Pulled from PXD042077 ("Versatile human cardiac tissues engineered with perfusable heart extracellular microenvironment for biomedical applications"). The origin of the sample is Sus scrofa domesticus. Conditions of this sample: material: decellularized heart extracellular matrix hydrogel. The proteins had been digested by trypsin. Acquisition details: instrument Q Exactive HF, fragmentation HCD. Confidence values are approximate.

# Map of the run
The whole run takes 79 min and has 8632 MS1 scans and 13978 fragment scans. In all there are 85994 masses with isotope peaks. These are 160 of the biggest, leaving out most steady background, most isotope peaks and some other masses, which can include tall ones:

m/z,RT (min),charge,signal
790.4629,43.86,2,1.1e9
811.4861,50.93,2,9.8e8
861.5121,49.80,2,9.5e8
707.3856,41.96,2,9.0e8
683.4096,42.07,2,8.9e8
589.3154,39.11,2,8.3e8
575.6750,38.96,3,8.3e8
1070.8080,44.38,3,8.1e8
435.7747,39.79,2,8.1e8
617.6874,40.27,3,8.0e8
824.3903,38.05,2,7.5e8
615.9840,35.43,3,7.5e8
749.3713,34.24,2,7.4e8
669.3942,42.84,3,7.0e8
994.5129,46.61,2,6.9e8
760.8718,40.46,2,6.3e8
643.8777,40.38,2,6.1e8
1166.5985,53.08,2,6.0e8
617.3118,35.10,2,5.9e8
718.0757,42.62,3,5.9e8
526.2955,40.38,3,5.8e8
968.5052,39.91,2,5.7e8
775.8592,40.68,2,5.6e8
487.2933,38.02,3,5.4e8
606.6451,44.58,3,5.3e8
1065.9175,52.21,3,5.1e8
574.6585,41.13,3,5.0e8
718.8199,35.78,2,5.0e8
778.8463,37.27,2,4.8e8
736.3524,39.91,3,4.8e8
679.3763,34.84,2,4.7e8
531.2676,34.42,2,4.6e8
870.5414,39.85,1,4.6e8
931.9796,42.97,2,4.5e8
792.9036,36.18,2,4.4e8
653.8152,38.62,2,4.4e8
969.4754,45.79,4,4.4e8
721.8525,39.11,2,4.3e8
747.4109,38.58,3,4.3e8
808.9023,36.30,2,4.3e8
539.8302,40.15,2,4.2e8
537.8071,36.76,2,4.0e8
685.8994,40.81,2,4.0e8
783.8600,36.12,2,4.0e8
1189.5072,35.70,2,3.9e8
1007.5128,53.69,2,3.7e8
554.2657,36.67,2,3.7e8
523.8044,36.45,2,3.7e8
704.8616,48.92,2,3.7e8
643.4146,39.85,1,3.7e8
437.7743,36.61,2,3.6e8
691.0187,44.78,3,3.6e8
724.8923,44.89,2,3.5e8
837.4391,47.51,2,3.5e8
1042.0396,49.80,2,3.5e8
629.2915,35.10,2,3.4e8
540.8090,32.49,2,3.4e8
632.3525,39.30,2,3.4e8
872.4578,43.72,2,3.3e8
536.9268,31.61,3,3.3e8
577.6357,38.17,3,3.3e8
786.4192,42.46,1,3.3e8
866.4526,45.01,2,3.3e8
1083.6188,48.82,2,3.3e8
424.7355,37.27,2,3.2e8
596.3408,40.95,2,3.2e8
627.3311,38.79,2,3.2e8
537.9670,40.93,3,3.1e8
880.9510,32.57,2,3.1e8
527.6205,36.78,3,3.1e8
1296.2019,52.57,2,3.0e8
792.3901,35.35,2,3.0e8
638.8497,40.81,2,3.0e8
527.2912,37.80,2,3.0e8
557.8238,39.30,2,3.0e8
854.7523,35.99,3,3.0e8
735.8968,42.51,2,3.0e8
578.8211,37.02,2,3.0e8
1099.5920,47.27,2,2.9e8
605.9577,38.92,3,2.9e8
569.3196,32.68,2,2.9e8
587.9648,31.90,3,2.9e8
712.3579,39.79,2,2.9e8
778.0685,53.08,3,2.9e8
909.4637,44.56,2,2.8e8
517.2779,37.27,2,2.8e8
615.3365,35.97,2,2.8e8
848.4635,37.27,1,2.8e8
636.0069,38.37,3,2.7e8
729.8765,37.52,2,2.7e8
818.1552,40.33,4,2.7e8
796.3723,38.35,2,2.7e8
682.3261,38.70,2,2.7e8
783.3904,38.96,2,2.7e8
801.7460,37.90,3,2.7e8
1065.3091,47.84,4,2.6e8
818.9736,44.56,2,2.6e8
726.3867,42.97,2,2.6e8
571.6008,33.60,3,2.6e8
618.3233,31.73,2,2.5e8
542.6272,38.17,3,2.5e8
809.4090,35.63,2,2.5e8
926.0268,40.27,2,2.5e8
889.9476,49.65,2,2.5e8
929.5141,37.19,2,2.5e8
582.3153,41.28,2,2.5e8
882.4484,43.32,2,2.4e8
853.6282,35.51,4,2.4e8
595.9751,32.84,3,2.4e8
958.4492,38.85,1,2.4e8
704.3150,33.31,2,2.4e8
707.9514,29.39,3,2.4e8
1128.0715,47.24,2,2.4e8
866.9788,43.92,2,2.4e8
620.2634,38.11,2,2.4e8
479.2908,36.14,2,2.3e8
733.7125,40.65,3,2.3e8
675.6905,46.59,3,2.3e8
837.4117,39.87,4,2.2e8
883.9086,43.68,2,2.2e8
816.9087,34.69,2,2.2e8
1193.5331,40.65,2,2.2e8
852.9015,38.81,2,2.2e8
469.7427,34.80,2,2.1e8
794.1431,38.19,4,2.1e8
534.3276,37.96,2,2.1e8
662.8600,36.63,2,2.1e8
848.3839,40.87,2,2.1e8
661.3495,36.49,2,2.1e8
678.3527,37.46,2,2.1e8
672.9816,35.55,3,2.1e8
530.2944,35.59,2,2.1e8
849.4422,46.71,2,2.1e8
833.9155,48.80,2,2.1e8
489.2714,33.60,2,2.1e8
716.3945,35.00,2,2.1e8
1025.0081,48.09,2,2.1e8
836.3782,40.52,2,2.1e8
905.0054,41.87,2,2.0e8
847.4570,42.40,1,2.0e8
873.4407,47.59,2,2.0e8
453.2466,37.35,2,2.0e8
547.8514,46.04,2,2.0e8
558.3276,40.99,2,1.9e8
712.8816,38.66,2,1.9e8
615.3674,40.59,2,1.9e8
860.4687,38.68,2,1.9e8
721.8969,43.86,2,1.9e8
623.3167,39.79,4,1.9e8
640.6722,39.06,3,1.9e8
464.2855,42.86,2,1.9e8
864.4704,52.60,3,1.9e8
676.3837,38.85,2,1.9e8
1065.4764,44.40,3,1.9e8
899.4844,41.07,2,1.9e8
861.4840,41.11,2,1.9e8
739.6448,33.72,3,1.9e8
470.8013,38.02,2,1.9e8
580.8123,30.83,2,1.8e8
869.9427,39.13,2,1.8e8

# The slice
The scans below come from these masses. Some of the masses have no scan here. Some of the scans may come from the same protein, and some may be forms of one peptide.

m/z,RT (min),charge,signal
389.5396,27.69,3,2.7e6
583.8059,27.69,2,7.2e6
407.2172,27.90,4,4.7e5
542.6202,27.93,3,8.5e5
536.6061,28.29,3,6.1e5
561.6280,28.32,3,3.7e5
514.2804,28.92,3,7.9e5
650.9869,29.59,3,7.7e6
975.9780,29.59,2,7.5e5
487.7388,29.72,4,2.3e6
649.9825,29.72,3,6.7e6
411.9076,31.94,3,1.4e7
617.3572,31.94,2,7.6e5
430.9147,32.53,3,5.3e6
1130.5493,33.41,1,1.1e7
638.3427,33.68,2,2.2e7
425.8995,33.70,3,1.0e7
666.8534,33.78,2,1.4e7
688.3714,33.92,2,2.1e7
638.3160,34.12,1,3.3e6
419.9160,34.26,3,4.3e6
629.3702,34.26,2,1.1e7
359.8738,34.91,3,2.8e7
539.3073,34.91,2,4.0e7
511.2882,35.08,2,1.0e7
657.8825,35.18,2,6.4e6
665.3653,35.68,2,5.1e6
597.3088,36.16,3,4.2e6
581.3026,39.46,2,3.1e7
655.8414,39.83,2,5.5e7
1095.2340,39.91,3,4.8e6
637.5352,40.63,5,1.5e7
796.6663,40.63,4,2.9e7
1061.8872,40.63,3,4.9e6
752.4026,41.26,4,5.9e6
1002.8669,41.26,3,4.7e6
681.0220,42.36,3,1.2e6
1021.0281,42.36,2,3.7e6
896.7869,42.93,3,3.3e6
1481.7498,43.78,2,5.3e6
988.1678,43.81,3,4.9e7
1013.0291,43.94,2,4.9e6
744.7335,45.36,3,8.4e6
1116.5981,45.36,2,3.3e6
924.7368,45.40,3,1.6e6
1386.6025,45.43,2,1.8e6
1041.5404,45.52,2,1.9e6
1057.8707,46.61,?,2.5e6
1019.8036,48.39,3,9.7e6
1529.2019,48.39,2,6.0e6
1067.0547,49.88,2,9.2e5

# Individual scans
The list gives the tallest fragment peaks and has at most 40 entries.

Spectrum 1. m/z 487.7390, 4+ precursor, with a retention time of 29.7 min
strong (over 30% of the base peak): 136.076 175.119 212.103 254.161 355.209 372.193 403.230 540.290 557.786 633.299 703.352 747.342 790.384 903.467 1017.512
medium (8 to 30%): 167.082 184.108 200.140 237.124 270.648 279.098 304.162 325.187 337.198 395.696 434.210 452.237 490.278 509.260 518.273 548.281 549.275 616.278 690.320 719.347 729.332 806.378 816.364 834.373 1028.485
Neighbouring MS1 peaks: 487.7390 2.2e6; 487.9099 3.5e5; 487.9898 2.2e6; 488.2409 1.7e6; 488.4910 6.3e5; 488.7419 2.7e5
Peaks accounted for:
| m/z | ion |
|---|---|
| 790.384 | y6 |
| 136.076 | immonium Y |
| 747.342 | b7 |
| 557.786 | y9++ |
| 212.103 | int PN |
| 540.290 | y4 |
| 355.209 | b3 |
| 703.352 | y5 |
| 903.467 | y7 |
| 254.161 | b2 |
| 372.193 | y9+++ |
| 633.299 | b5 |
| 403.230 | y3 |
| 1017.512 | y8 |
| 175.119 | y1 |
| 518.273 | b4 |
| 270.648 | y4++ |
| 490.278 | a4 |
| 304.162 | y2 |
| 729.332 | b7-H2O |
| 452.237 | y7++ |
| 509.260 | y8++ |
| 395.696 | y6++ |
| 337.198 | b3-H2O |
| 690.320 | b6 |
| 719.347 | a7 |
| 806.378 | a8 |
| 834.373 | b8 |
| 549.275 | y9-NH3++ |
| 816.364 | b8-H2O |
| 325.187 | int PNL |
| 184.108 | int PN-CO |
| 616.278 | b5-NH3 |
| 279.098 | int YD |
Candidate: RPTYDGGSPNLSYHVER (confidence 99%)

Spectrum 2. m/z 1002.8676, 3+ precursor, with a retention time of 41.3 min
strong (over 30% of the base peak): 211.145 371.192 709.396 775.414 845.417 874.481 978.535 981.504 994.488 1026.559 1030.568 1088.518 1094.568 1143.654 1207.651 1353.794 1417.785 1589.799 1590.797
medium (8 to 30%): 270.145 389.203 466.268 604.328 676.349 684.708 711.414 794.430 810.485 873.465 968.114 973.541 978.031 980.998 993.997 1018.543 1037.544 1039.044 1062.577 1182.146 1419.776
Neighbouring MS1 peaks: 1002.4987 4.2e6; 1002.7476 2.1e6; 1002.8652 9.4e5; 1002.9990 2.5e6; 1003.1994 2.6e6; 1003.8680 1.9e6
Peaks accounted for:
| m/z | ion |
|---|---|
| 1094.568 | y9 |
| 1030.568 | y9-CH4SO |
| 1590.797 | b16 M+1 |
| 1589.799 | b16 |
| 1207.651 | y10 |
| 709.396 | y12++ |
| 1417.785 | y12 |
| 1353.794 | y12-CH4SO |
| 211.145 | int PI |
| 1143.654 | y10-CH4SO |
| 981.504 | y18-H2O++ |
| 775.414 | y6 |
| 874.481 | y7 |
| 371.192 | b4-H2O |
| 389.203 | b4 |
| 1037.544 | y8 |
| 604.328 | y10++ |
| 1039.044 | y19++ |
| 973.541 | y8-CH4SO |
| 676.349 | y5 |
| 711.414 | y6-CH4SO |
| 270.145 | b3-H2O |
| 810.485 | y7-CH4SO |
Candidate: SSITLGWGKPVYDGGAPIIGYVVEM(ox)RPK (confidence 90%)

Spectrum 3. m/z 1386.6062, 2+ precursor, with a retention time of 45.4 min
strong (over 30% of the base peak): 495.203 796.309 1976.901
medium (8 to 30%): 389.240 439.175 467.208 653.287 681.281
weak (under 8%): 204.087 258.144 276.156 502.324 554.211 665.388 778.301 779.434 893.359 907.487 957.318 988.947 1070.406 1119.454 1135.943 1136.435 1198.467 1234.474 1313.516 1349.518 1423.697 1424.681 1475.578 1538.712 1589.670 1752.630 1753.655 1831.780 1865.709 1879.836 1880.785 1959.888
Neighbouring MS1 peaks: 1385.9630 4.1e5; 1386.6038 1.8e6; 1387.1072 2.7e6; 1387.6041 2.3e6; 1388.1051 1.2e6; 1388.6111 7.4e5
Peaks accounted for:
| m/z | ion |
|---|---|
| 796.309 | b6 |
| 495.203 | b4 |
| 1976.901 | y17 |
| 467.208 | a4 |
| 681.281 | b5 |
| 439.175 | int HWD |
| 389.240 | y3 |
| 653.287 | a5 |
| 1423.697 | y12 |
| 1959.888 | y17-NH3 |
| 1136.435 | b19++ M+1 |
| 988.947 | y17++ |
| 502.324 | y4 |
| 1865.709 | b16 |
| 1752.630 | b15 |
| 1538.712 | y13 |
| 1135.943 | b19++ |
| 893.359 | b7 |
| 1234.474 | b10 |
| 779.434 | y6 |
| 1879.836 | y16 |
| 1119.454 | b9 |
| 907.487 | y7 |
| 1349.518 | b11 |
| 258.144 | y2-H2O |
| 665.388 | y5 |
| 276.156 | y2 |
| 554.211 | int PPEDD |
| 778.301 | b6-H2O |
Candidate: C(pyrocam)TLHWDPPEDDGGC(cam)EIQNYILEK (confidence 70%)

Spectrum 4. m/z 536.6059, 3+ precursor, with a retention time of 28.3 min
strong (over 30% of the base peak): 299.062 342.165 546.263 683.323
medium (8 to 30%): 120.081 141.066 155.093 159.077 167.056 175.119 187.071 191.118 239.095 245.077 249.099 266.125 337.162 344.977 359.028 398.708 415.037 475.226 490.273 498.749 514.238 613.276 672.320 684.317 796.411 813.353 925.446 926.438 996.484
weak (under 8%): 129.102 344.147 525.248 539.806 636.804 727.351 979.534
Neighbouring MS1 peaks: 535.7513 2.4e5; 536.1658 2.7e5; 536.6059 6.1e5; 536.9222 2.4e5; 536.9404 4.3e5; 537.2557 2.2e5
Peaks accounted for:
| m/z | ion |
|---|---|
| 159.077 | a2 |
| 187.071 | b2 |
| 490.273 | y9++ |
| 539.806 | y10++ |
| 979.534 | y9 |
| 129.102 | y1-H2O |
Candidate: GEDEVVTSSHLAVHK (confidence 60%)
Apparently also in the isolation window: HQAFEAELHANADR, 3+, precursor 536.92. Ions: y1 175.119, b2 266.125, b3 337.162, y4 475.226, y5 546.263, b5 613.276, y6 683.323, y7 796.411, b7 813.353, y8 925.446, b8 926.438, y9 996.484

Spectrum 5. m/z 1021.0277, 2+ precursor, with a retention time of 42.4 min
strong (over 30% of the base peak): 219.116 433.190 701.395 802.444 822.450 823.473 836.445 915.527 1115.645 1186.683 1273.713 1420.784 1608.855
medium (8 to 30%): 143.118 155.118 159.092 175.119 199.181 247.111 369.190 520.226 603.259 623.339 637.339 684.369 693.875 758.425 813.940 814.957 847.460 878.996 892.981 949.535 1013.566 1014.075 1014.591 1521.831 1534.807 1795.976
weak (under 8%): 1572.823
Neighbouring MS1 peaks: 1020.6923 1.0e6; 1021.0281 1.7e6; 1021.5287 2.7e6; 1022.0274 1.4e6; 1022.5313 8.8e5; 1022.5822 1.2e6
Peaks accounted for:
| m/z | ion |
|---|---|
| 701.395 | y7 |
| 1273.713 | y13 |
| 915.527 | y9 |
| 433.190 | b3 |
| 802.444 | y8 |
| 1115.645 | y11 |
| 219.116 | a2 |
| 1420.784 | y14 |
| 1608.855 | y16 |
| 1186.683 | y12 |
| 1014.591 | y10 |
| 247.111 | b2 |
| 159.092 | immonium W |
| 1521.831 | y15 |
| 175.119 | y1 |
| 369.190 | b3-CH4SO |
| 684.369 | y7-NH3 |
| 603.259 | b5-H2O |
| 520.226 | b4 |
Candidate: M(ox)VWSTFSATVLTPGATVTR (confidence 99%)

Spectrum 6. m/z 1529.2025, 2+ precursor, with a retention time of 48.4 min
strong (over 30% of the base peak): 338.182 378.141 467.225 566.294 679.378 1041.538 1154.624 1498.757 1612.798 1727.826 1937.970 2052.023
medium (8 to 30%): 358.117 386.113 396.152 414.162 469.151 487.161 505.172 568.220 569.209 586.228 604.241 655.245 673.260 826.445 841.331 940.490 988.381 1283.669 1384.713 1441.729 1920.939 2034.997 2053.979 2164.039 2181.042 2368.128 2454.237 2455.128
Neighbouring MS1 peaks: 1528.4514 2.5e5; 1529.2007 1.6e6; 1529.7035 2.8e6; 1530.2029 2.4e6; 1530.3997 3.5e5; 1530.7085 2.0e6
Peaks accounted for:
| m/z | ion |
|---|---|
| 1937.970 | y17 |
| 1041.538 | y8 |
| 566.294 | y4 |
| 1612.798 | y14 |
| 338.182 | y2 |
| 467.225 | y3 |
| 1498.757 | y13 |
| 679.378 | y5 |
| 1727.826 | y15 |
| 2052.023 | y18 |
| 1154.624 | y9 |
| 940.490 | y7 |
| 826.445 | y6 |
| 586.228 | b5-H2O |
| 1441.729 | y12 |
| 487.161 | b4-H2O |
| 1283.669 | y10 |
| 2181.042 | y19 |
| 1920.939 | y17-NH3 |
| 1384.713 | y11 |
| 673.260 | b6-H2O |
| 505.172 | b4 |
| 386.113 | b3-H2O |
| 604.241 | b5 |
| 2164.039 | y19-NH3 |
| 2034.997 | y18-NH3 |
| 988.381 | b8-H2O |
Candidate: ENC(cam)TVSWENPLDNGGTEITNFIVEYR (confidence 99%)

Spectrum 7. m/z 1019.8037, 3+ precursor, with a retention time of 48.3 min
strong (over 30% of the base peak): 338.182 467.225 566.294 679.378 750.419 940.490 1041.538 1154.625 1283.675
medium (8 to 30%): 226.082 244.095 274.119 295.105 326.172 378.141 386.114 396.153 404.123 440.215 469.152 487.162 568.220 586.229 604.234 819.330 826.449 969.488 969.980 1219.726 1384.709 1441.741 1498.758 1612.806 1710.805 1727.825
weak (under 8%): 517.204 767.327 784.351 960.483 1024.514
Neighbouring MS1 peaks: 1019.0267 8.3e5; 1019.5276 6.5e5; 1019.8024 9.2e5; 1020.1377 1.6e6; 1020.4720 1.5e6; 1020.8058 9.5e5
Same neutral mass as scan 6, at another charge and at about the same time. Shared peaks include scan 6's y8, y9, y10, y11, y12, y13, y14 and y15.
Peaks accounted for:
| m/z | ion |
|---|---|
| 1041.538 | y8 |
| 566.294 | y4 |
| 338.182 | y2 |
| 1154.625 | y9 |
| 679.378 | y5 |
| 467.225 | y3 |
| 940.490 | y7 |
| 1283.675 | y10 |
| 826.449 | y6 |
| 1498.758 | y13 |
| 326.172 | int PLD |
| 586.229 | b5-H2O |
| 1384.709 | y11 |
| 487.162 | b4-H2O |
| 1727.825 | y15 |
| 1441.741 | y12 |
| 1612.806 | y14 |
| 440.215 | int NPLD |
| 969.488 | y17++ |
| 226.082 | b2-H2O |
| 244.095 | b2 |
| 386.114 | b3-H2O |
| 404.123 | b3 |
| 1710.805 | y15-NH3 |
| 604.234 | b5 |
| 274.119 | int SW |
| 517.204 | int SWEN |
| 1024.514 | y8-NH3 |
| 960.483 | y17-H2O++ |
Candidate: ENC(cam)TVSWENPLDNGGTEITNFIVEYR (confidence 99%)

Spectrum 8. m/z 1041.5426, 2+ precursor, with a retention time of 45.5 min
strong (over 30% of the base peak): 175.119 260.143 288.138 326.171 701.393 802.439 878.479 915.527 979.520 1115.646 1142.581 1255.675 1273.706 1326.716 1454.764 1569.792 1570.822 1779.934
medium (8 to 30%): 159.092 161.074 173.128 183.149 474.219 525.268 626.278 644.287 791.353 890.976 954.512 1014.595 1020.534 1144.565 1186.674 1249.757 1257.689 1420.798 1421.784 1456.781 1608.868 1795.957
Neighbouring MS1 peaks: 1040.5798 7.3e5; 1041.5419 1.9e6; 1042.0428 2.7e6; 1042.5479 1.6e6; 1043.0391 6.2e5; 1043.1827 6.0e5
Relative to scan 5, this peptide measures about 41.03 Da heavier. The peaks in common include scan 5's y8, y9, y10, y11, y12, y13, y14 and y16. Shifted by that mass: that scan's b2 to 288.138, b3 to 474.219.
Peaks accounted for:
| m/z | ion |
|---|---|
| 260.143 | a2 |
| 701.393 | y7 |
| 915.527 | y9 |
| 288.138 | b2 |
| 1273.706 | y13 |
| 802.439 | y8 |
| 1115.646 | y11 |
| 175.119 | y1 |
| 474.219 | b3 |
| 1186.674 | y12 |
| 1420.798 | y14 |
| 1608.868 | y16 |
| 159.092 | immonium W |
| 791.353 | b6-H2O |
| 644.287 | b5-H2O |
| 1014.595 | y10 |
| 161.074 | a1 |
Candidate: (cam)-MVWSTFSATVLTPGATVTR (confidence 65%) / M(cam)VWSTFSATVLTPGATVTR (confidence 5%)
The site of the modification is ambiguous.

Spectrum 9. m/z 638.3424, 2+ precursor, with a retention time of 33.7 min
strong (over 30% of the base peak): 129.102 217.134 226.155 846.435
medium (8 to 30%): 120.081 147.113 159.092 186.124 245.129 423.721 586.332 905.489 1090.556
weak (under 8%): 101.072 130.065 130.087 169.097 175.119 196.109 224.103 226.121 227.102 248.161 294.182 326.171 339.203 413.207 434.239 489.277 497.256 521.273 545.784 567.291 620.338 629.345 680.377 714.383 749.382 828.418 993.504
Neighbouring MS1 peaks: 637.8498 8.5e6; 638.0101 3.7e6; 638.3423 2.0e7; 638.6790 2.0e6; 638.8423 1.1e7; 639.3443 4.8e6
Peaks accounted for:
| m/z | ion |
|---|---|
| 129.102 | y1-H2O |
| 846.435 | y7 |
| 186.124 | b2 |
| 1090.556 | y9 |
| 423.721 | y7++ |
| 147.113 | y1 |
| 120.081 | immonium F |
| 159.092 | immonium W |
| 130.087 | y1-NH3 |
| 620.338 | y5 |
| 521.273 | y4 |
| 326.171 | int PEV |
| 993.504 | y8 |
| 169.097 | b2-NH3 |
| 413.207 | b8-NH3++ |
| 545.784 | y9++ |
| 248.161 | y2 |
| 749.382 | y6 |
| 828.418 | y7-H2O |
| 434.239 | y3 |
| 497.256 | y8++ |
Candidate: GKPFPEVSWTK (confidence 99%)

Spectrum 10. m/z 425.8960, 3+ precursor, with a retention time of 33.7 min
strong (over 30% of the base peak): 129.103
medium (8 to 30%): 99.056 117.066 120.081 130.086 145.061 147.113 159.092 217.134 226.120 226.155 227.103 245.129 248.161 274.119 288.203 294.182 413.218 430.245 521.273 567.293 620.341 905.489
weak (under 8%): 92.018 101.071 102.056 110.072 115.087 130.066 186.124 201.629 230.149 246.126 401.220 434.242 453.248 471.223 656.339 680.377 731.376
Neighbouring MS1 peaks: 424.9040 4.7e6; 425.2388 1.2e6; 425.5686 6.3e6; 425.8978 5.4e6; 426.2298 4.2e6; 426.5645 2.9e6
Same neutral mass as scan 9, in a different charge state and at about the same time. The peaks in common include scan 9's b2, y1, y2, y3, y4 and y5.
Peaks accounted for:
| m/z | ion |
|---|---|
| 129.103 | y1-H2O |
| 147.113 | y1 |
| 248.161 | y2 |
| 120.081 | immonium F |
| 159.092 | immonium W |
| 521.273 | y4 |
| 430.245 | b4 |
| 413.218 | b4-NH3 |
| 130.086 | y1-NH3 |
| 620.341 | y5 |
| 434.242 | y3 |
| 186.124 | b2 |
| 102.056 | immonium E |
| 731.376 | y6-H2O |
| 230.149 | y2-H2O |
| 656.339 | b6 |
| 471.223 | int PFPE |
Candidate: GKPFPEVSWTK (confidence 99%)

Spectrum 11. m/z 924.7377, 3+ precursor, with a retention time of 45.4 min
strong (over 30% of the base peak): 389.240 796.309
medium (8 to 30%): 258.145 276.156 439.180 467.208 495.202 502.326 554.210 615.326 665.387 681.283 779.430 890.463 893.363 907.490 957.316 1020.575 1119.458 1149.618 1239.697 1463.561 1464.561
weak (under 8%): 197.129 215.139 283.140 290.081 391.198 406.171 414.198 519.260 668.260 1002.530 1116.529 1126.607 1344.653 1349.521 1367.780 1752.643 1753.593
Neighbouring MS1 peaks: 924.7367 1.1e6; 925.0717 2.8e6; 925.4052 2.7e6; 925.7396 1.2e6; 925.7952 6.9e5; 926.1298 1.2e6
Peaks accounted for:
| m/z | ion |
|---|---|
| 796.309 | b6 |
| 389.240 | y3 |
| 495.202 | b4 |
| 907.490 | y7 |
| 893.363 | b7 |
| 779.430 | y6 |
| 1020.575 | y8 |
| 502.326 | y4 |
| 890.463 | y7-NH3 |
| 467.208 | a4 |
| 258.145 | y2-H2O |
| 276.156 | y2 |
| 1149.618 | y9 |
| 1119.458 | b9 |
| 665.387 | y5 |
| 1464.561 | b13 M+1 |
| 554.210 | int PPEDD |
| 681.283 | b5 |
| 1463.561 | b13 |
| 406.171 | int QNY |
| 290.081 | int C(cam)E |
| 215.139 | int TL |
| 1752.643 | b15 |
| 1349.521 | b11 |
| 391.198 | int NYI |
| 519.260 | int IQNY |
| 197.129 | int TL-H2O |
Candidate: C(pyrocam)TLHWDPPEDDGGC(cam)EIQNYILEK (confidence 70%)

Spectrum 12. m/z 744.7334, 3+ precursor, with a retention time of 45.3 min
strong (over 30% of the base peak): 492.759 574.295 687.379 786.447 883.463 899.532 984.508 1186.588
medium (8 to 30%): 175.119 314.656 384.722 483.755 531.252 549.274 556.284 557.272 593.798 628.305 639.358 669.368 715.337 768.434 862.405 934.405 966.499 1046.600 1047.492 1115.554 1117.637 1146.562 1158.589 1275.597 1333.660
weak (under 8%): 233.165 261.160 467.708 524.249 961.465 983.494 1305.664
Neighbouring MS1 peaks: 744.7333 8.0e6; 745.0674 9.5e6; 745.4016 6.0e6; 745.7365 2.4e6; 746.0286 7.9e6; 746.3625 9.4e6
Peaks accounted for:
| m/z | ion |
|---|---|
| 574.295 | y5 |
| 786.447 | y7 |
| 687.379 | y6 |
| 1186.588 | b11 |
| 984.508 | b9 |
| 883.463 | b8 |
| 899.532 | y8 |
| 492.759 | b9++ |
| 966.499 | b9-H2O |
| 1046.600 | y9 |
| 669.368 | b6 |
| 1333.660 | b12 |
| 768.434 | b7 |
| 593.798 | b11++ |
| 557.272 | y5-NH3 |
| 483.755 | b9-H2O++ |
| 556.284 | b5 |
| 549.274 | b10-H2O++ |
| 1117.637 | y10 |
| 1115.554 | b10 |
| 175.119 | y1 |
| 384.722 | b7++ |
| 1158.589 | a11 |
| 233.165 | int FL-CO |
| 261.160 | int FL |
| 1305.664 | a12 |
Candidate: RGQVDLVDTMAFLVIPNSTR (confidence 99%)

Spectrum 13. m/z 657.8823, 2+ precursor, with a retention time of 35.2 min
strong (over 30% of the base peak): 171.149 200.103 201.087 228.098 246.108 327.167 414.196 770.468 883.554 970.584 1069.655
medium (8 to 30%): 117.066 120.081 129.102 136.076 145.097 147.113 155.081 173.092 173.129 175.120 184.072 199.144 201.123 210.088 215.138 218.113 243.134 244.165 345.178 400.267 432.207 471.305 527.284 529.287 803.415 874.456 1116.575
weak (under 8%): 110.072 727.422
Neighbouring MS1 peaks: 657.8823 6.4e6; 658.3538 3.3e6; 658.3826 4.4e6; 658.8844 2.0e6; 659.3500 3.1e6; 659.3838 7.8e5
Peaks accounted for:
| m/z | ion |
|---|---|
| 228.098 | b2-H2O |
| 970.584 | y8 |
| 770.468 | y6 |
| 1069.655 | y9 |
| 327.167 | b3-H2O |
| 246.108 | b2 |
| 414.196 | b4-H2O |
| 883.554 | y7 |
| 117.066 | a1 |
| 471.305 | y4 |
| 218.113 | a2 |
| 527.284 | b5-H2O |
| 129.102 | y1-H2O |
| 432.207 | b4 |
| 244.165 | y2 |
| 345.178 | b3 |
| 147.113 | y1 |
| 173.129 | int TV-CO |
| 400.267 | y3 |
| 201.123 | int TV |
Candidate: (cam)-STVSLIWARPK (confidence 70%)

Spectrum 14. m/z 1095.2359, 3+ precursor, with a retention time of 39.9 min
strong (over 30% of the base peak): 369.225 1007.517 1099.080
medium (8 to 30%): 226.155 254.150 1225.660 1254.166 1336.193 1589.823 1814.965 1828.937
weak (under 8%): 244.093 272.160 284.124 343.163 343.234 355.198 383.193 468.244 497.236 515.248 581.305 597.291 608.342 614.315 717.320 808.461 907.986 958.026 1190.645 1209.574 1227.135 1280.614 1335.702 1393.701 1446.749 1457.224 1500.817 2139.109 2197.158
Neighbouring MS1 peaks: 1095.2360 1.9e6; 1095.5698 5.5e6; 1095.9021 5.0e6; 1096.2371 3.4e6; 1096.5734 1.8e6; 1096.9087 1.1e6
Peaks accounted for:
| m/z | ion |
|---|---|
| 369.225 | y3 |
| 1007.517 | y9 |
| 1099.080 | y21++ |
| 254.150 | b3-H2O |
| 1589.823 | y15 |
| 1814.965 | y17 |
| 1254.166 | y25++ |
| 1336.193 | y26++ M+1 |
| 1225.660 | y24++ |
| 226.155 | int PK |
| 1335.702 | y26++ |
| 383.193 | int VPAD |
| 272.160 | b3 |
| 581.305 | y5 |
| 907.986 | y17++ |
| 284.124 | int PAD |
| 1280.614 | y12 |
| 1209.574 | y11 |
| 244.093 | int NE |
| 1393.701 | y13 |
| 597.291 | b6-NH3 |
| 614.315 | b6 |
| 608.342 | int PADVPK |
| 343.163 | int VNE |
| 1457.224 | y28++ |
| 2197.158 | y21 |
| 468.244 | b5-NH3 |
Candidate: VTAVNEYGPGVPADVPKPVLASDPLSEPDPPR (confidence 90%)

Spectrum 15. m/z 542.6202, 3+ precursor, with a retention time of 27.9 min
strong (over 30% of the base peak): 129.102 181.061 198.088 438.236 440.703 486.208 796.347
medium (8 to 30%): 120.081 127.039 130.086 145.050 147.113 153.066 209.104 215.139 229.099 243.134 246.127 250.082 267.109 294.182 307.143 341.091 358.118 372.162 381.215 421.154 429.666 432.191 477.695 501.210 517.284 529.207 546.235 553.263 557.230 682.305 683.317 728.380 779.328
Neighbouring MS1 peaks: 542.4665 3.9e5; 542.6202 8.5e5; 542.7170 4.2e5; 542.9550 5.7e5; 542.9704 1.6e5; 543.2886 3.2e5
Peaks accounted for:
| m/z | ion |
|---|---|
| 438.236 | y11+++ |
| 129.102 | y1-H2O |
| 147.113 | y1 |
| 728.380 | y6 |
| 130.086 | y1-NH3 |
| 307.143 | y2 |
| 517.284 | y4 |
| 243.134 | b2 |
| 215.139 | a2 |
Candidate: IEAHVYGKPNPIC(cam)K (confidence 90%)

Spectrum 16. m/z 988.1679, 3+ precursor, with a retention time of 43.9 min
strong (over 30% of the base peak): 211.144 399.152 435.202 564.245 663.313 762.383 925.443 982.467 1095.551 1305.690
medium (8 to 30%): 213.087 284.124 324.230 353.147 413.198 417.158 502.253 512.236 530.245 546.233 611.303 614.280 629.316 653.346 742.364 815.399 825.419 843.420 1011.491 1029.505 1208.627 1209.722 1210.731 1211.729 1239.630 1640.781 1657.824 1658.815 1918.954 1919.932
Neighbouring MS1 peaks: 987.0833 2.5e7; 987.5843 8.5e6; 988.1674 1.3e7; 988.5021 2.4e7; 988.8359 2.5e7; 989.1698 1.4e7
Peaks accounted for:
| m/z | ion |
|---|---|
| 982.467 | y8 |
| 1095.551 | y9 |
| 1305.690 | y11 |
| 663.313 | y5 |
| 435.202 | y3 |
| 762.383 | y6 |
| 564.245 | y4 |
| 399.152 | b4-H2O |
| 925.443 | y7 |
| 211.144 | int PL |
| 512.236 | b5-H2O |
| 530.245 | b5 |
| 611.303 | b6-H2O |
| 629.316 | b6 |
| 653.346 | y11++ |
| 417.158 | b4 |
| 1208.627 | y10 |
| 1658.815 | b16 M+1 |
| 1918.954 | y18 |
| 284.124 | b3-H2O |
| 1657.824 | b16 |
| 1640.781 | b16-NH3 |
| 546.233 | y4-H2O |
| 815.399 | b7 |
| 502.253 | a5 |
| 324.230 | int PIL |
| 213.087 | b2-H2O |
Candidate: ETADLVWTKPLSDGGSPILGYVVEC(cam)QK (confidence 99%)

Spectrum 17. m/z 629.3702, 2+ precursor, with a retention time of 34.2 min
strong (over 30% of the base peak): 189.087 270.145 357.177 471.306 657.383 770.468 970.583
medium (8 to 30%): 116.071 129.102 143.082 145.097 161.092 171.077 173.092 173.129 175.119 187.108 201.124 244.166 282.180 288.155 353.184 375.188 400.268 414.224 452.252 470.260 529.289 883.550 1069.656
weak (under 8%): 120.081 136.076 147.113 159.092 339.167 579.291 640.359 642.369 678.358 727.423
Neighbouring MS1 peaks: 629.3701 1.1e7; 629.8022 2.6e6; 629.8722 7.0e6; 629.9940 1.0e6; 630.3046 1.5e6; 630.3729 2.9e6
Peaks accounted for:
| m/z | ion |
|---|---|
| 657.383 | y5 |
| 770.468 | y6 |
| 970.583 | y8 |
| 270.145 | b3-H2O |
| 189.087 | b2 |
| 471.306 | y4 |
| 357.177 | b4-H2O |
| 883.550 | y7 |
| 171.077 | b2-H2O |
| 161.092 | a2 |
| 470.260 | b5-H2O |
| 375.188 | b4 |
| 244.166 | y2 |
| 1069.656 | y9 |
| 173.129 | int TV-CO |
| 201.124 | int TV |
| 187.108 | int VS |
| 400.268 | y3 |
| 288.155 | b3 |
| 129.102 | y1-H2O |
| 414.224 | int WAR |
| 147.113 | y1 |
| 640.359 | y5-NH3 |
| 159.092 | immonium W |
Candidate: STVSLIWARPK (confidence 99%)

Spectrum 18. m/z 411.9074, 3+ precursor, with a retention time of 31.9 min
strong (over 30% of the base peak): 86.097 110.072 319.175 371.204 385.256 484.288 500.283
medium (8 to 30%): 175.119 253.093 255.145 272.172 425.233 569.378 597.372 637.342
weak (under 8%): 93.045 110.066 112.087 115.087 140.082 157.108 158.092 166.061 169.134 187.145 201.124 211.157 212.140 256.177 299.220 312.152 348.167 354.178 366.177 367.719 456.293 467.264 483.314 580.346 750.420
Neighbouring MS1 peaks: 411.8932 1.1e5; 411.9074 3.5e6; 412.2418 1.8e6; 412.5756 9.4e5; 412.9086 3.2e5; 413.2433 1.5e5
Peaks accounted for:
| m/z | ion |
|---|---|
| 110.072 | immonium H |
| 371.204 | b3 |
| 86.097 | immonium L/I |
| 484.288 | b4 |
| 385.256 | y3 |
| 319.175 | y5++ |
| 500.283 | y4 |
| 597.372 | b5 |
| 637.342 | y5 |
| 175.119 | y1 |
| 272.172 | y2 |
| 569.378 | a5 |
| 255.145 | y2-NH3 |
| 425.233 | b7++ |
| 253.093 | int HD |
| 366.177 | int IHD |
| 112.087 | immonium R-NH3 |
| 354.178 | b3-NH3 |
| 367.719 | b6++ |
| 456.293 | a4 |
| 158.092 | y1-NH3 |
| 467.264 | b4-NH3 |
| 256.177 | b2 |
| 750.420 | y6 |
| 157.108 | y1-H2O |
| 580.346 | b5-NH3 |
Candidate: RVDIIHDLPR (confidence 99%)

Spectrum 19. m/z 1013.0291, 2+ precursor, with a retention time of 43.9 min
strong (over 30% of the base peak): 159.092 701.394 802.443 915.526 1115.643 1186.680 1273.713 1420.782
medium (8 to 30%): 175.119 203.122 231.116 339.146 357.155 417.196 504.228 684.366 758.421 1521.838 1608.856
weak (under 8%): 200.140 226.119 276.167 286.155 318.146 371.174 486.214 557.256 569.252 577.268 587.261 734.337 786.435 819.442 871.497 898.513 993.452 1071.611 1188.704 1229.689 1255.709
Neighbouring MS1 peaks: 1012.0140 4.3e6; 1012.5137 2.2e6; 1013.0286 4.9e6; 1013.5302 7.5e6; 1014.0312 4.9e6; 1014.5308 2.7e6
Compared with scan 5, the neutral mass is about 16.00 Da lighter. Shared peaks include scan 5's y8, y9, y11, y12, y13, y14, y15 and y16. Shifted by that mass: scan 5's b2 to 231.116, b3 to 417.196, b4 to 504.228.
Peaks accounted for:
| m/z | ion |
|---|---|
| 701.394 | y7 |
| 915.526 | y9 |
| 1115.643 | y11 |
| 1273.713 | y13 |
| 802.443 | y8 |
| 159.092 | immonium W |
| 1420.782 | y14 |
| 1186.680 | y12 |
| 1608.856 | y16 |
| 417.196 | b3 |
| 231.116 | b2 |
| 1521.838 | y15 |
| 203.122 | a2 |
| 175.119 | y1 |
| 684.366 | y7-NH3 |
| 504.228 | b4 |
| 587.261 | b5-H2O |
| 1255.709 | y13-H2O |
| 486.214 | b4-H2O |
| 226.119 | int PGA |
| 993.452 | b9-H2O |
| 276.167 | y2 |
| 734.337 | b6-H2O |
| 286.155 | int VW |
Candidate: MVWSTFSATVLTPGATVTR (confidence 99%)

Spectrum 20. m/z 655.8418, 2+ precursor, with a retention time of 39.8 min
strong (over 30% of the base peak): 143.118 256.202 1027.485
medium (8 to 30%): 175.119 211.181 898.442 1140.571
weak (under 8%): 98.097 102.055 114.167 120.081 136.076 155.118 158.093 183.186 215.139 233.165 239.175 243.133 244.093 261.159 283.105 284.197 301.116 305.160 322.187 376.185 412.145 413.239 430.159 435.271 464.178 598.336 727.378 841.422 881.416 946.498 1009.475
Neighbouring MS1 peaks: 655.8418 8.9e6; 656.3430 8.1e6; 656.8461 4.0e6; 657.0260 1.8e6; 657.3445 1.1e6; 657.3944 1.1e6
Peaks accounted for:
| m/z | ion |
|---|---|
| 143.118 | a1 |
| 256.202 | a2 |
| 1027.485 | y8 |
| 898.442 | y7 |
| 1140.571 | y9 |
| 175.119 | y1 |
| 284.197 | b2 |
| 598.336 | y4 |
| 1009.475 | y8-H2O |
| 322.187 | y2 |
| 120.081 | immonium F |
| 233.165 | int IF-CO |
| 305.160 | y2-NH3 |
| 727.378 | y5 |
| 301.116 | int EGN |
| 435.271 | y3 |
| 841.422 | y6 |
| 136.076 | immonium Y |
| 413.239 | b3 |
| 158.093 | y1-NH3 |
| 215.139 | int IE-CO |
| 881.416 | y7-NH3 |
| 243.133 | int IE |
| 430.159 | int EGNE |
| 102.055 | immonium E |
| 244.093 | int NE |
| 261.159 | int IF |
| 283.105 | int EGN-H2O |
| 464.178 | int GNEY |
Candidate: (cam)-LIEGNEYIFR (confidence 45%) / (cam)-LLEGNEYIFR (confidence 45%)
Leucine and isoleucine cannot be told apart here.

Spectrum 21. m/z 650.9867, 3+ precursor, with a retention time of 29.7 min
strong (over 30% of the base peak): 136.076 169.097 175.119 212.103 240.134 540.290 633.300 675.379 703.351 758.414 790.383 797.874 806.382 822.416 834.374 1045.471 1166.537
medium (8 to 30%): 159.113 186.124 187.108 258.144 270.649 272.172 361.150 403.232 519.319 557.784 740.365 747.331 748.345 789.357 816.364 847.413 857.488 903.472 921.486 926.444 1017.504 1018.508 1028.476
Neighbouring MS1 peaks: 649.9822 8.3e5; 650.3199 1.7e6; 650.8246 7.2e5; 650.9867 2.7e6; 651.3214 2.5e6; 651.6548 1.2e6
Peaks accounted for:
| m/z | ion |
|---|---|
| 790.383 | y6 |
| 834.374 | b8 |
| 1045.471 | b10 |
| 540.290 | y4 |
| 703.351 | y5 |
| 212.103 | int PN |
| 175.119 | y1 |
| 136.076 | immonium Y |
| 633.300 | b5 |
| 806.382 | a8 |
| 903.472 | y7 |
| 747.331 | b7 |
| 403.232 | y3 |
| 816.364 | b8-H2O |
| 270.649 | y4++ |
| 1018.508 | y8 M+1 |
| 1017.504 | y8 |
| 557.784 | y9++ |
Candidate: RPTYDGGSPNLSYHVER isolated at M+3 (confidence 99%)

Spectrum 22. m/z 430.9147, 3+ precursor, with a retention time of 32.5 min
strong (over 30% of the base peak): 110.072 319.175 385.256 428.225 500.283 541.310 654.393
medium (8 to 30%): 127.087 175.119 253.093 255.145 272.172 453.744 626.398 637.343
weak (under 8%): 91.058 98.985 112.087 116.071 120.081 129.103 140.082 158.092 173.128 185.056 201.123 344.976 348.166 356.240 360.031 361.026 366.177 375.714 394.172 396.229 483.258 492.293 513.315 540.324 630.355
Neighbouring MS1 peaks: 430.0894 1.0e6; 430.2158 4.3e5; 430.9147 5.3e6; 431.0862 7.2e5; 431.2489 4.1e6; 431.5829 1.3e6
Relative to scan 18, the neutral mass is about 57.02 Da heavier. Recurring here: that scan's y1, y2, y3, y4, y5 and y5++. Moved by the same mass, divided by the ion's charge: that scan's b3 to 428.225, b4 to 541.310, b5 to 654.393, b6++ to 396.229, b7++ to 453.744.
Peaks accounted for:
| m/z | ion |
|---|---|
| 110.072 | immonium H |
| 428.225 | b3 |
| 541.310 | b4 |
| 319.175 | y5++ |
| 385.256 | y3 |
| 500.283 | y4 |
| 654.393 | b5 |
| 637.343 | y5 |
| 175.119 | y1 |
| 272.172 | y2 |
| 255.145 | y2-NH3 |
| 626.398 | a5 |
| 253.093 | int HD |
| 453.744 | b7++ |
| 366.177 | int IHD |
| 396.229 | b6++ |
| 112.087 | immonium R-NH3 |
| 158.092 | y1-NH3 |
| 513.315 | a4 |
| 483.258 | y4-NH3 |
| 375.714 | y6++ |
Candidate: (cam)-RVDIIHDLPR (confidence 65%)

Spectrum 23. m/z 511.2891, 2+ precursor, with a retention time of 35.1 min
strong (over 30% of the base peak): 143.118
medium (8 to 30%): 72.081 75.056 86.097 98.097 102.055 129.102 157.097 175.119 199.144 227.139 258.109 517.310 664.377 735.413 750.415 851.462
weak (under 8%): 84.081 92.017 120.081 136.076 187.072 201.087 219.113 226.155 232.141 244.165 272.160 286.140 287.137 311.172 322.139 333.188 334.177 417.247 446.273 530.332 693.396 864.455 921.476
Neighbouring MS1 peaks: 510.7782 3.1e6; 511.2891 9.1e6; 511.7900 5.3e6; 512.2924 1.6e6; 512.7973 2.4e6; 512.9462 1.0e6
Peaks accounted for:
| m/z | ion |
|---|---|
| 143.118 | a1 |
| 750.415 | y6 |
| 851.462 | y7 |
| 86.097 | immonium L/I |
| 175.119 | y1 |
| 102.055 | immonium E |
| 244.165 | a2 |
| 530.332 | y4 |
| 136.076 | immonium Y |
| 417.247 | y3 |
| 693.396 | y5 |
| 322.139 | int TGY |
| 311.172 | b3-H2O |
| 272.160 | b2 |
| 334.177 | int GYI |
| 287.137 | y2-NH3 |
Candidate: (cam)-ITGYIIER (confidence 45%) / (cam)-ITGYLIER (confidence 45%)
Leucine and isoleucine cannot be told apart here.

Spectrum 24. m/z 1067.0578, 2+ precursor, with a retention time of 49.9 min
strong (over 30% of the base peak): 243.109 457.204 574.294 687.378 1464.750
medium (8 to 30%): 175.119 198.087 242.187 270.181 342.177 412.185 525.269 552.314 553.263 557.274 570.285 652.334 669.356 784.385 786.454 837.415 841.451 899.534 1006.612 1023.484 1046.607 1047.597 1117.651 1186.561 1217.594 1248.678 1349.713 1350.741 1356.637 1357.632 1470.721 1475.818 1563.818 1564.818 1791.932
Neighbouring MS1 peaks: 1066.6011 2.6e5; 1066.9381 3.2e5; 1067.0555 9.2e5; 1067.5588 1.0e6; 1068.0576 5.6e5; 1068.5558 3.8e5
Relative to scan 12, this peptide measures about 99.08 Da lighter. Shared peaks include scan 12's y1, y5, y6, y7, y8 and y9. Shifted by that mass: that scan's b5 to 457.204 (b4 here), b6 to 570.285 (b5 here), b7 to 669.356 (b6 here), b8 to 784.385 (b7 here).
Peaks accounted for:
| m/z | ion |
|---|---|
| 574.294 | y5 |
| 243.109 | b2 |
| 1464.750 | y13 |
| 687.378 | y6 |
| 457.204 | b4 |
| 1564.818 | y14 M+1 |
| 1046.607 | y9 |
| 1563.818 | y14 |
| 786.454 | y7 |
| 899.534 | y8 |
| 570.285 | b5 |
| 1349.713 | y12 |
| 342.177 | b3 |
| 1248.678 | y11 |
| 1791.932 | y16 |
| 553.263 | b5-NH3 |
| 175.119 | y1 |
| 557.274 | y5-NH3 |
| 652.334 | b6-NH3 |
| 669.356 | b6 |
| 784.385 | b7 |
Candidate: (cam)-GQVDLVDTMAFLVIPNSTR (confidence 60%)

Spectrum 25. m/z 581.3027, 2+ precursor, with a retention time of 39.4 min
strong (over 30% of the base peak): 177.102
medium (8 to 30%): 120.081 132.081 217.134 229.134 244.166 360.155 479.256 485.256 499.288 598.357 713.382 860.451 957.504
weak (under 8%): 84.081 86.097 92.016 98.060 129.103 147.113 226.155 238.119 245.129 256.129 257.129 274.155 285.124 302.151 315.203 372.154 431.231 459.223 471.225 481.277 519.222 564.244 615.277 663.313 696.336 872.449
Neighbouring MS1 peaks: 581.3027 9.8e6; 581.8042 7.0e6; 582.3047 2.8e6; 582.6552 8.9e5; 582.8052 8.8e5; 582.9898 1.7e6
Peaks accounted for:
| m/z | ion |
|---|---|
| 177.102 | a1 |
| 499.288 | y5 |
| 244.166 | y2 |
| 957.504 | y9 |
| 860.451 | y8 |
| 713.382 | y7 |
| 360.155 | int PFD |
| 598.357 | y6 |
| 217.134 | int PF-CO |
| 479.256 | y9++ |
| 120.081 | immonium F |
| 129.103 | y1-H2O |
| 226.155 | y2-H2O |
| 459.223 | int PFDV |
| 274.155 | a2 |
| 84.081 | immonium K-NH3 |
| 147.113 | y1 |
| 245.129 | int PF |
| 238.119 | int PSA-H2O |
| 315.203 | y3 |
| 564.244 | b4 |
| 663.313 | b5 |
| 256.129 | int PSA |
| 481.277 | y5-H2O |
| 302.151 | b2 |
Candidate: (cam)-FPFDVPSAPK (confidence 85%)

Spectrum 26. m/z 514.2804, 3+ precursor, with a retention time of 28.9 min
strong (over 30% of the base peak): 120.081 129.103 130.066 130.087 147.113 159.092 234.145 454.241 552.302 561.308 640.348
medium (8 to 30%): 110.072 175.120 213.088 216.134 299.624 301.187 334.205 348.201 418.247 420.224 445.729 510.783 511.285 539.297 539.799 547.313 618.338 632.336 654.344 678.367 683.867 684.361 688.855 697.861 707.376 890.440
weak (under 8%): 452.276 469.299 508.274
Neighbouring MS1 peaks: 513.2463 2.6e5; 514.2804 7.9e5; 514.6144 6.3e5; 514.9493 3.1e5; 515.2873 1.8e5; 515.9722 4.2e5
Peaks accounted for:
| m/z | ion |
|---|---|
| 454.241 | b8++ |
| 159.092 | immonium W |
| 129.103 | y1-H2O |
| 561.308 | b10++ |
| 147.113 | y1 |
| 234.145 | y2 |
| 130.087 | y1-NH3 |
| 552.302 | b10-H2O++ |
| 348.201 | b6++ |
| 654.344 | b11++ |
| 216.134 | y2-H2O |
| 697.861 | b12++ |
| 688.855 | b12-H2O++ |
| 511.285 | b9++ M+1 |
| 890.440 | b8-NH3 |
| 445.729 | b8-NH3++ |
| 510.783 | b9++ |
| 213.088 | int PD |
| 678.367 | b6-NH3 |
| 420.224 | y3 |
| 508.274 | prec-H2O+++ |
| 452.276 | b4-NH3 |
| 469.299 | b4 |
Candidate: VRGRPEPDITWSK (confidence 99%)

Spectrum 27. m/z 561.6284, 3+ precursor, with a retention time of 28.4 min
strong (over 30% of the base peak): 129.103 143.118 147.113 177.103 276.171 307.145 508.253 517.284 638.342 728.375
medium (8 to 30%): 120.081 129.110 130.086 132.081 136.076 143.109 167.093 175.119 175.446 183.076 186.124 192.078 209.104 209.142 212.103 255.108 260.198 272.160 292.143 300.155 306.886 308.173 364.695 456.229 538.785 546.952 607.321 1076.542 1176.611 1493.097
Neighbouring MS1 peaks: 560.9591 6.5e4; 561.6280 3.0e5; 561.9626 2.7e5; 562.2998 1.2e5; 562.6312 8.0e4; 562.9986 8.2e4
Relative to scan 15, the neutral mass is about 57.02 Da heavier. Shared peaks include that scan's y1, y2, y4 and y6. Moved by the same mass: that scan's b2 to 300.155.
Peaks accounted for:
| m/z | ion |
|---|---|
| 143.118 | a1 |
| 129.103 | y1-H2O |
| 307.145 | y2 |
| 517.284 | y4 |
| 147.113 | y1 |
| 728.375 | y6 |
| 508.253 | b4 |
| 136.076 | immonium Y |
| 212.103 | int PN |
| 272.160 | a2 |
| 186.124 | int GK |
| 130.086 | y1-NH3 |
| 607.321 | b5 |
| 209.104 | int AH |
| 308.173 | int AHV |
| 538.785 | y9++ |
| 1076.542 | y9 |
| 300.155 | b2 |
| 364.695 | y6++ |
Candidate: (cam)-IEAHVYGKPNPIC(cam)K (confidence 70%)

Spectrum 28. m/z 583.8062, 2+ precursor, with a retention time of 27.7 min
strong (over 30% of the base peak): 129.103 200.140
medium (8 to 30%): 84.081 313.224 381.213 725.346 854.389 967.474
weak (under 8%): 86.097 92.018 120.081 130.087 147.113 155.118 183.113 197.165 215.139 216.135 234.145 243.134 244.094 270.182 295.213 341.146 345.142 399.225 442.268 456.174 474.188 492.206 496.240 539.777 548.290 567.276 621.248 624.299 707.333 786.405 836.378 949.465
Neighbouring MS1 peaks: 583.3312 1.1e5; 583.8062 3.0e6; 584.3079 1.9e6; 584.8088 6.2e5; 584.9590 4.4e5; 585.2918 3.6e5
Peaks accounted for:
| m/z | ion |
|---|---|
| 129.103 | y1-H2O |
| 200.140 | b2 |
| 967.474 | y9 |
| 84.081 | immonium K-NH3 |
| 854.389 | y8 |
| 725.346 | y7 |
| 381.213 | y3 |
| 313.224 | b3 |
| 234.145 | y2 |
| 624.299 | y6 |
| 86.097 | immonium L/I |
| 147.113 | y1 |
| 295.213 | b3-H2O |
| 836.378 | y8-H2O |
| 120.081 | immonium F |
| 183.113 | b2-NH3 |
| 548.290 | y10++ |
| 130.087 | y1-NH3 |
| 496.240 | y4 |
| 345.142 | int TGAD |
| 243.134 | int IE |
| 786.405 | b8 |
| 216.135 | y2-H2O |
| 949.465 | y9-H2O |
| 442.268 | b4 |
| 215.139 | int IE-CO |
| 567.276 | y5 |
| 244.094 | int GAD |
| 539.777 | y10-NH3++ |
| 707.333 | y7-H2O |
Candidate: AKIETGADFSK (confidence 99%)

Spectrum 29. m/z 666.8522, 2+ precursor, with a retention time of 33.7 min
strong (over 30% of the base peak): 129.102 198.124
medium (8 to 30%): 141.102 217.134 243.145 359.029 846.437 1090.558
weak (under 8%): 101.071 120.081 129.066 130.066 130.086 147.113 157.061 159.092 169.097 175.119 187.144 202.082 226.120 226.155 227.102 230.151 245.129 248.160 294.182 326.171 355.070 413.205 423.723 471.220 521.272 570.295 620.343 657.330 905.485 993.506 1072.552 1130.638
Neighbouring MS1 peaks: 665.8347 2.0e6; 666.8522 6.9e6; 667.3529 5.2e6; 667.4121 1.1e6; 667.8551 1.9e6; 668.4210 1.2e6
Relative to scan 9, this peptide measures about 57.02 Da heavier. The peaks in common include that scan's y1, y2, y4, y5, y7, y7++, y8 and y9. Shifted by that mass: that scan's b2 to 243.145.
Peaks accounted for:
| m/z | ion |
|---|---|
| 129.102 | y1-H2O |
| 1090.558 | y9 |
| 846.437 | y7 |
| 243.145 | b2 |
| 326.171 | int PEV |
| 521.272 | y4 |
| 147.113 | y1 |
| 120.081 | immonium F |
| 159.092 | immonium W |
| 620.343 | y5 |
| 130.086 | y1-NH3 |
| 248.160 | y2 |
| 226.120 | b2-NH3 |
| 570.295 | int PFPEV |
| 993.506 | y8 |
| 423.723 | y7++ |
| 230.151 | y2-H2O |
| 413.205 | int PEVS |
| 1072.552 | y9-H2O |
Candidate: (cam)-GKPFPEVSWTK (confidence 65%) / GK(cam)PFPEVSWTK (confidence 5%)
The site of the modification is ambiguous.

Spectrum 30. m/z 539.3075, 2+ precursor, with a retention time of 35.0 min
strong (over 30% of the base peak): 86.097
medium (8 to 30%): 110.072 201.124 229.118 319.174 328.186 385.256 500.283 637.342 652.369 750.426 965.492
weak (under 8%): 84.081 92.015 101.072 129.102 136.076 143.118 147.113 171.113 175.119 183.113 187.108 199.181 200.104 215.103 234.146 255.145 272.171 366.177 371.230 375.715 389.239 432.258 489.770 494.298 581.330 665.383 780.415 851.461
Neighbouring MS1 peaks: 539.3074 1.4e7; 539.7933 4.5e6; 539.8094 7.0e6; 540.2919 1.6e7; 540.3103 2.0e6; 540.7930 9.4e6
Against scan 18, this peptide measures about 156.10 Da lighter. Shared peaks include scan 18's y1, y2, y3, y4, y5, y5++ and y6. Moved by the same mass: scan 18's b3 to 215.103 (b2 here), b4 to 328.186 (b3 here).
Peaks accounted for:
| m/z | ion |
|---|---|
| 86.097 | immonium L/I |
| 319.174 | y5++ |
| 637.342 | y5 |
| 229.118 | int DI |
| 110.072 | immonium H |
| 385.256 | y3 |
| 500.283 | y4 |
| 201.124 | int DI-CO |
| 750.426 | y6 |
| 328.186 | b3 |
| 215.103 | b2 |
| 375.715 | y6++ |
| 272.171 | y2 |
| 175.119 | y1 |
| 432.258 | y7++ |
| 489.770 | y8++ |
| 255.145 | y2-NH3 |
| 187.108 | a2 |
| 366.177 | int IHD |
Candidate: VDIIHDLPR (confidence 99%)

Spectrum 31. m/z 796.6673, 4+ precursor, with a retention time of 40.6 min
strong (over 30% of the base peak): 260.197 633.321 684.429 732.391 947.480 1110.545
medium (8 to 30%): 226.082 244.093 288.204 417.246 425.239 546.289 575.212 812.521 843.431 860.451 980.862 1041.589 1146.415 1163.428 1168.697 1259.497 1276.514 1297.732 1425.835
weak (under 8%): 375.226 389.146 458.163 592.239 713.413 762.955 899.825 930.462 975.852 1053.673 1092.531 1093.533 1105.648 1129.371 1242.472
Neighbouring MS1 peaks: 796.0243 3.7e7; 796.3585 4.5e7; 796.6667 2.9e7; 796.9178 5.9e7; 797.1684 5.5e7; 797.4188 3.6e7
Peaks accounted for:
| m/z | ion |
|---|---|
| 684.429 | y6 |
| 260.197 | y2 |
| 980.862 | y26+++ |
| 244.093 | b2 |
| 226.082 | b2-H2O |
| 812.521 | y7 |
| 1297.732 | y11 |
| 1041.589 | y18++ |
| 425.239 | int PVLD |
| 1425.835 | y12 |
| 1168.697 | y10 |
| 762.955 | y13++ |
| 713.413 | y12++ |
| 1105.648 | y19++ |
| 389.146 | int SDW |
| 375.226 | y3 |
| 1053.673 | y9 |
| 899.825 | y23+++ |
Candidate: NEGGESDWVKTEEVVVKEDLQKPVLDLK (confidence 90%)
Apparently also in the isolation window: GDFSNANNNDNIYSQVSEELR, 3+, precursor 796.02. Ions: y2 288.204, y3 417.246, y4 546.289, b6 592.239, y5 633.321, y6 732.391, y7 860.451, y8 947.480, y9 1110.545, b12 1276.514

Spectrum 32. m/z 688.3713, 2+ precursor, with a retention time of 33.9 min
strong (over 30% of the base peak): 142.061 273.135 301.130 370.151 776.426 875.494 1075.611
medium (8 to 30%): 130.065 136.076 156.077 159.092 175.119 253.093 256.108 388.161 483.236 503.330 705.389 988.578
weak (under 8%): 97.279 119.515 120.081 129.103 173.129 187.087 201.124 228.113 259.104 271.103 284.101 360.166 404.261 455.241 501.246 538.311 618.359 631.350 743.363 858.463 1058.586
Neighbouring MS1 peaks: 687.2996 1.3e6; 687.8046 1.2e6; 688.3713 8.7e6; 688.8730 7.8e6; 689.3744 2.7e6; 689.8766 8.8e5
Peaks accounted for:
| m/z | ion |
|---|---|
| 273.135 | a2 |
| 875.494 | y8 |
| 1075.611 | y10 |
| 776.426 | y7 |
| 370.151 | b3-H2O |
| 301.130 | b2 |
| 483.236 | b4-H2O |
| 988.578 | y9 |
| 705.389 | y6 |
| 388.161 | b3 |
| 175.119 | y1 |
| 503.330 | y4 |
| 159.092 | immonium W |
| 173.129 | int SI-CO |
| 618.359 | y5 |
| 201.124 | int SI |
| 404.261 | y3 |
| 858.463 | y8-NH3 |
| 501.246 | b4 |
| 1058.586 | y10-NH3 |
| 631.350 | y11++ |
| 538.311 | y10++ |
| 360.166 | a3 |
Candidate: (cam)-GWSIVASDVTKR (confidence 75%)

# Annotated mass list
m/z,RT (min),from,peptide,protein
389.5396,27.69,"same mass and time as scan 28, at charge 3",AKIETGADFSK,Titin (A0A8D0P1X1)
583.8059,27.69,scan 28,AKIETGADFSK,Titin (A0A8D0P1X1)
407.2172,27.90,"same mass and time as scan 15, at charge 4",IEAHVYGKPNPIC(cam)K,Titin (A0A8D0P1X1)
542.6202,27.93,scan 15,IEAHVYGKPNPIC(cam)K,Titin (A0A8D0P1X1)
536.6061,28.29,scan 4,GEDEVVTSSHLAVHK (uncertain),"Titin (A0A8D0P1X1), if the peptide is right"
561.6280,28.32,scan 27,(cam)-IEAHVYGKPNPIC(cam)K (uncertain),"Titin (A0A8D0P1X1), if the peptide is right"
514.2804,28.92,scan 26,VRGRPEPDITWSK,Titin (A0A8D0P1X1)
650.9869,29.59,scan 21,RPTYDGGSPNLSYHVER isolated at M+3,Titin (A0A8D0P1X1)
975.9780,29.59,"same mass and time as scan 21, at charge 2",RPTYDGGSPNLSYHVER isolated at M+3,Titin (A0A8D0P1X1)
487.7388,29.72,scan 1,RPTYDGGSPNLSYHVER,Titin (A0A8D0P1X1)
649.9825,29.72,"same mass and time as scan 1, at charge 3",RPTYDGGSPNLSYHVER,Titin (A0A8D0P1X1)
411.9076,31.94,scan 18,RVDIIHDLPR,Titin (A0A8D0P1X1)
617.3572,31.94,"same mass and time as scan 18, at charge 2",RVDIIHDLPR,Titin (A0A8D0P1X1)
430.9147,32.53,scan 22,(cam)-RVDIIHDLPR (uncertain),"Titin (A0A8D0P1X1), if the peptide is right"
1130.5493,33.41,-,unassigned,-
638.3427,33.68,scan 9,GKPFPEVSWTK,Titin (A0A8D0P1X1)
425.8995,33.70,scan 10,GKPFPEVSWTK,Titin (A0A8D0P1X1)
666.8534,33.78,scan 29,(cam)-GKPFPEVSWTK (uncertain),"Titin (A0A8D0P1X1), if the peptide is right"
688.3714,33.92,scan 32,(cam)-GWSIVASDVTKR (uncertain),"Titin (A0A8D0P1X1), if the peptide is right"
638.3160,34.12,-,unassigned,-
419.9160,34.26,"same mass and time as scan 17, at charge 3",STVSLIWARPK,Titin (A0A8D0P1X1)
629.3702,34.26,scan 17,STVSLIWARPK,Titin (A0A8D0P1X1)
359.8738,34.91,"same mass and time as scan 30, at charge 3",VDIIHDLPR,Titin (A0A8D0P1X1)
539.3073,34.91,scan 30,VDIIHDLPR,Titin (A0A8D0P1X1)
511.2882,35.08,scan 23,(cam)-ITGYIIER (I or L uncertain),Titin (A0A8D0P1X1)
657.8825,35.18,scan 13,(cam)-STVSLIWARPK (uncertain),"Titin (A0A8D0P1X1), if the peptide is right"
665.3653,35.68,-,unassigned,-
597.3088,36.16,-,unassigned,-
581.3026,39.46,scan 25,(cam)-FPFDVPSAPK,Titin (A0A8D0P1X1)
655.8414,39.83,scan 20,(cam)-LIEGNEYIFR (I or L uncertain),Titin (A0A8D0P1X1)
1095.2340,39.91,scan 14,VTAVNEYGPGVPADVPKPVLASDPLSEPDPPR,Titin (A0A8D0P1X1)
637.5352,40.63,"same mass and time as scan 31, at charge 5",NEGGESDWVKTEEVVVKEDLQKPVLDLK,Titin (A0A8D0P1X1)
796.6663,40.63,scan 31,NEGGESDWVKTEEVVVKEDLQKPVLDLK,Titin (A0A8D0P1X1)
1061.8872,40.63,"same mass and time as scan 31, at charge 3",NEGGESDWVKTEEVVVKEDLQKPVLDLK,Titin (A0A8D0P1X1)
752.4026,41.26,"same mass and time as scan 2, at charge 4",SSITLGWGKPVYDGGAPIIGYVVEM(ox)RPK,Titin (A0A8D0P1X1)
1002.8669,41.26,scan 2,SSITLGWGKPVYDGGAPIIGYVVEM(ox)RPK,Titin (A0A8D0P1X1)
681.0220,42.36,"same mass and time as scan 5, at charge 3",M(ox)VWSTFSATVLTPGATVTR,Titin (A0A8D0P1X1)
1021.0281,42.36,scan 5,M(ox)VWSTFSATVLTPGATVTR,Titin (A0A8D0P1X1)
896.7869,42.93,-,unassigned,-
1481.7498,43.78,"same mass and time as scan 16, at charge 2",ETADLVWTKPLSDGGSPILGYVVEC(cam)QK,Titin (A0A8D0P1X1)
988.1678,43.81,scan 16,ETADLVWTKPLSDGGSPILGYVVEC(cam)QK,Titin (A0A8D0P1X1)
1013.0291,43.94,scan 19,MVWSTFSATVLTPGATVTR,Titin (A0A8D0P1X1)
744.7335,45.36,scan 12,RGQVDLVDTMAFLVIPNSTR,Titin (A0A8D0P1X1)
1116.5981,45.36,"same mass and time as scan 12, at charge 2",RGQVDLVDTMAFLVIPNSTR,Titin (A0A8D0P1X1)
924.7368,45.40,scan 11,C(pyrocam)TLHWDPPEDDGGC(cam)EIQNYILEK (uncertain),"Titin (A0A8D0P1X1), if the peptide is right"
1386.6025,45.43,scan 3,C(pyrocam)TLHWDPPEDDGGC(cam)EIQNYILEK (uncertain),"Titin (A0A8D0P1X1), if the peptide is right"
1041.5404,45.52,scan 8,(cam)-MVWSTFSATVLTPGATVTR (uncertain),"Titin (A0A8D0P1X1), if the peptide is right"
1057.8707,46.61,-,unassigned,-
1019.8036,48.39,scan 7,ENC(cam)TVSWENPLDNGGTEITNFIVEYR,Titin (A0A8D0P1X1)
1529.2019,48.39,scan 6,ENC(cam)TVSWENPLDNGGTEITNFIVEYR,Titin (A0A8D0P1X1)
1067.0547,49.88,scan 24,(cam)-GQVDLVDTMAFLVIPNSTR (uncertain),"Titin (A0A8D0P1X1), if the peptide is right"

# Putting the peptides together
- Scans 1, 2, 5, 6, 7, 9, 10, 12, 14, 15, 16, 17, 18, 19, 20, 21, 23, 25, 26, 28, 30 and 31: 18 peptides of Titin (A0A8D0P1X1). These scans cover residues 11426-11452, 11540-11552, 11562-11571, 11624-11649, 11731-11747, 11787-11814, 11835-11845, 11858-11868, 11949-11977, 12119-12146, 12259-12278, 12380-12411, 12526-12539, 12695-12704, 12731-12738 and 12812-12822 of its 27034 residues. Scans 3, 4, 8, 11, 13, 22, 24, 27, 29 and 32 may belong here too.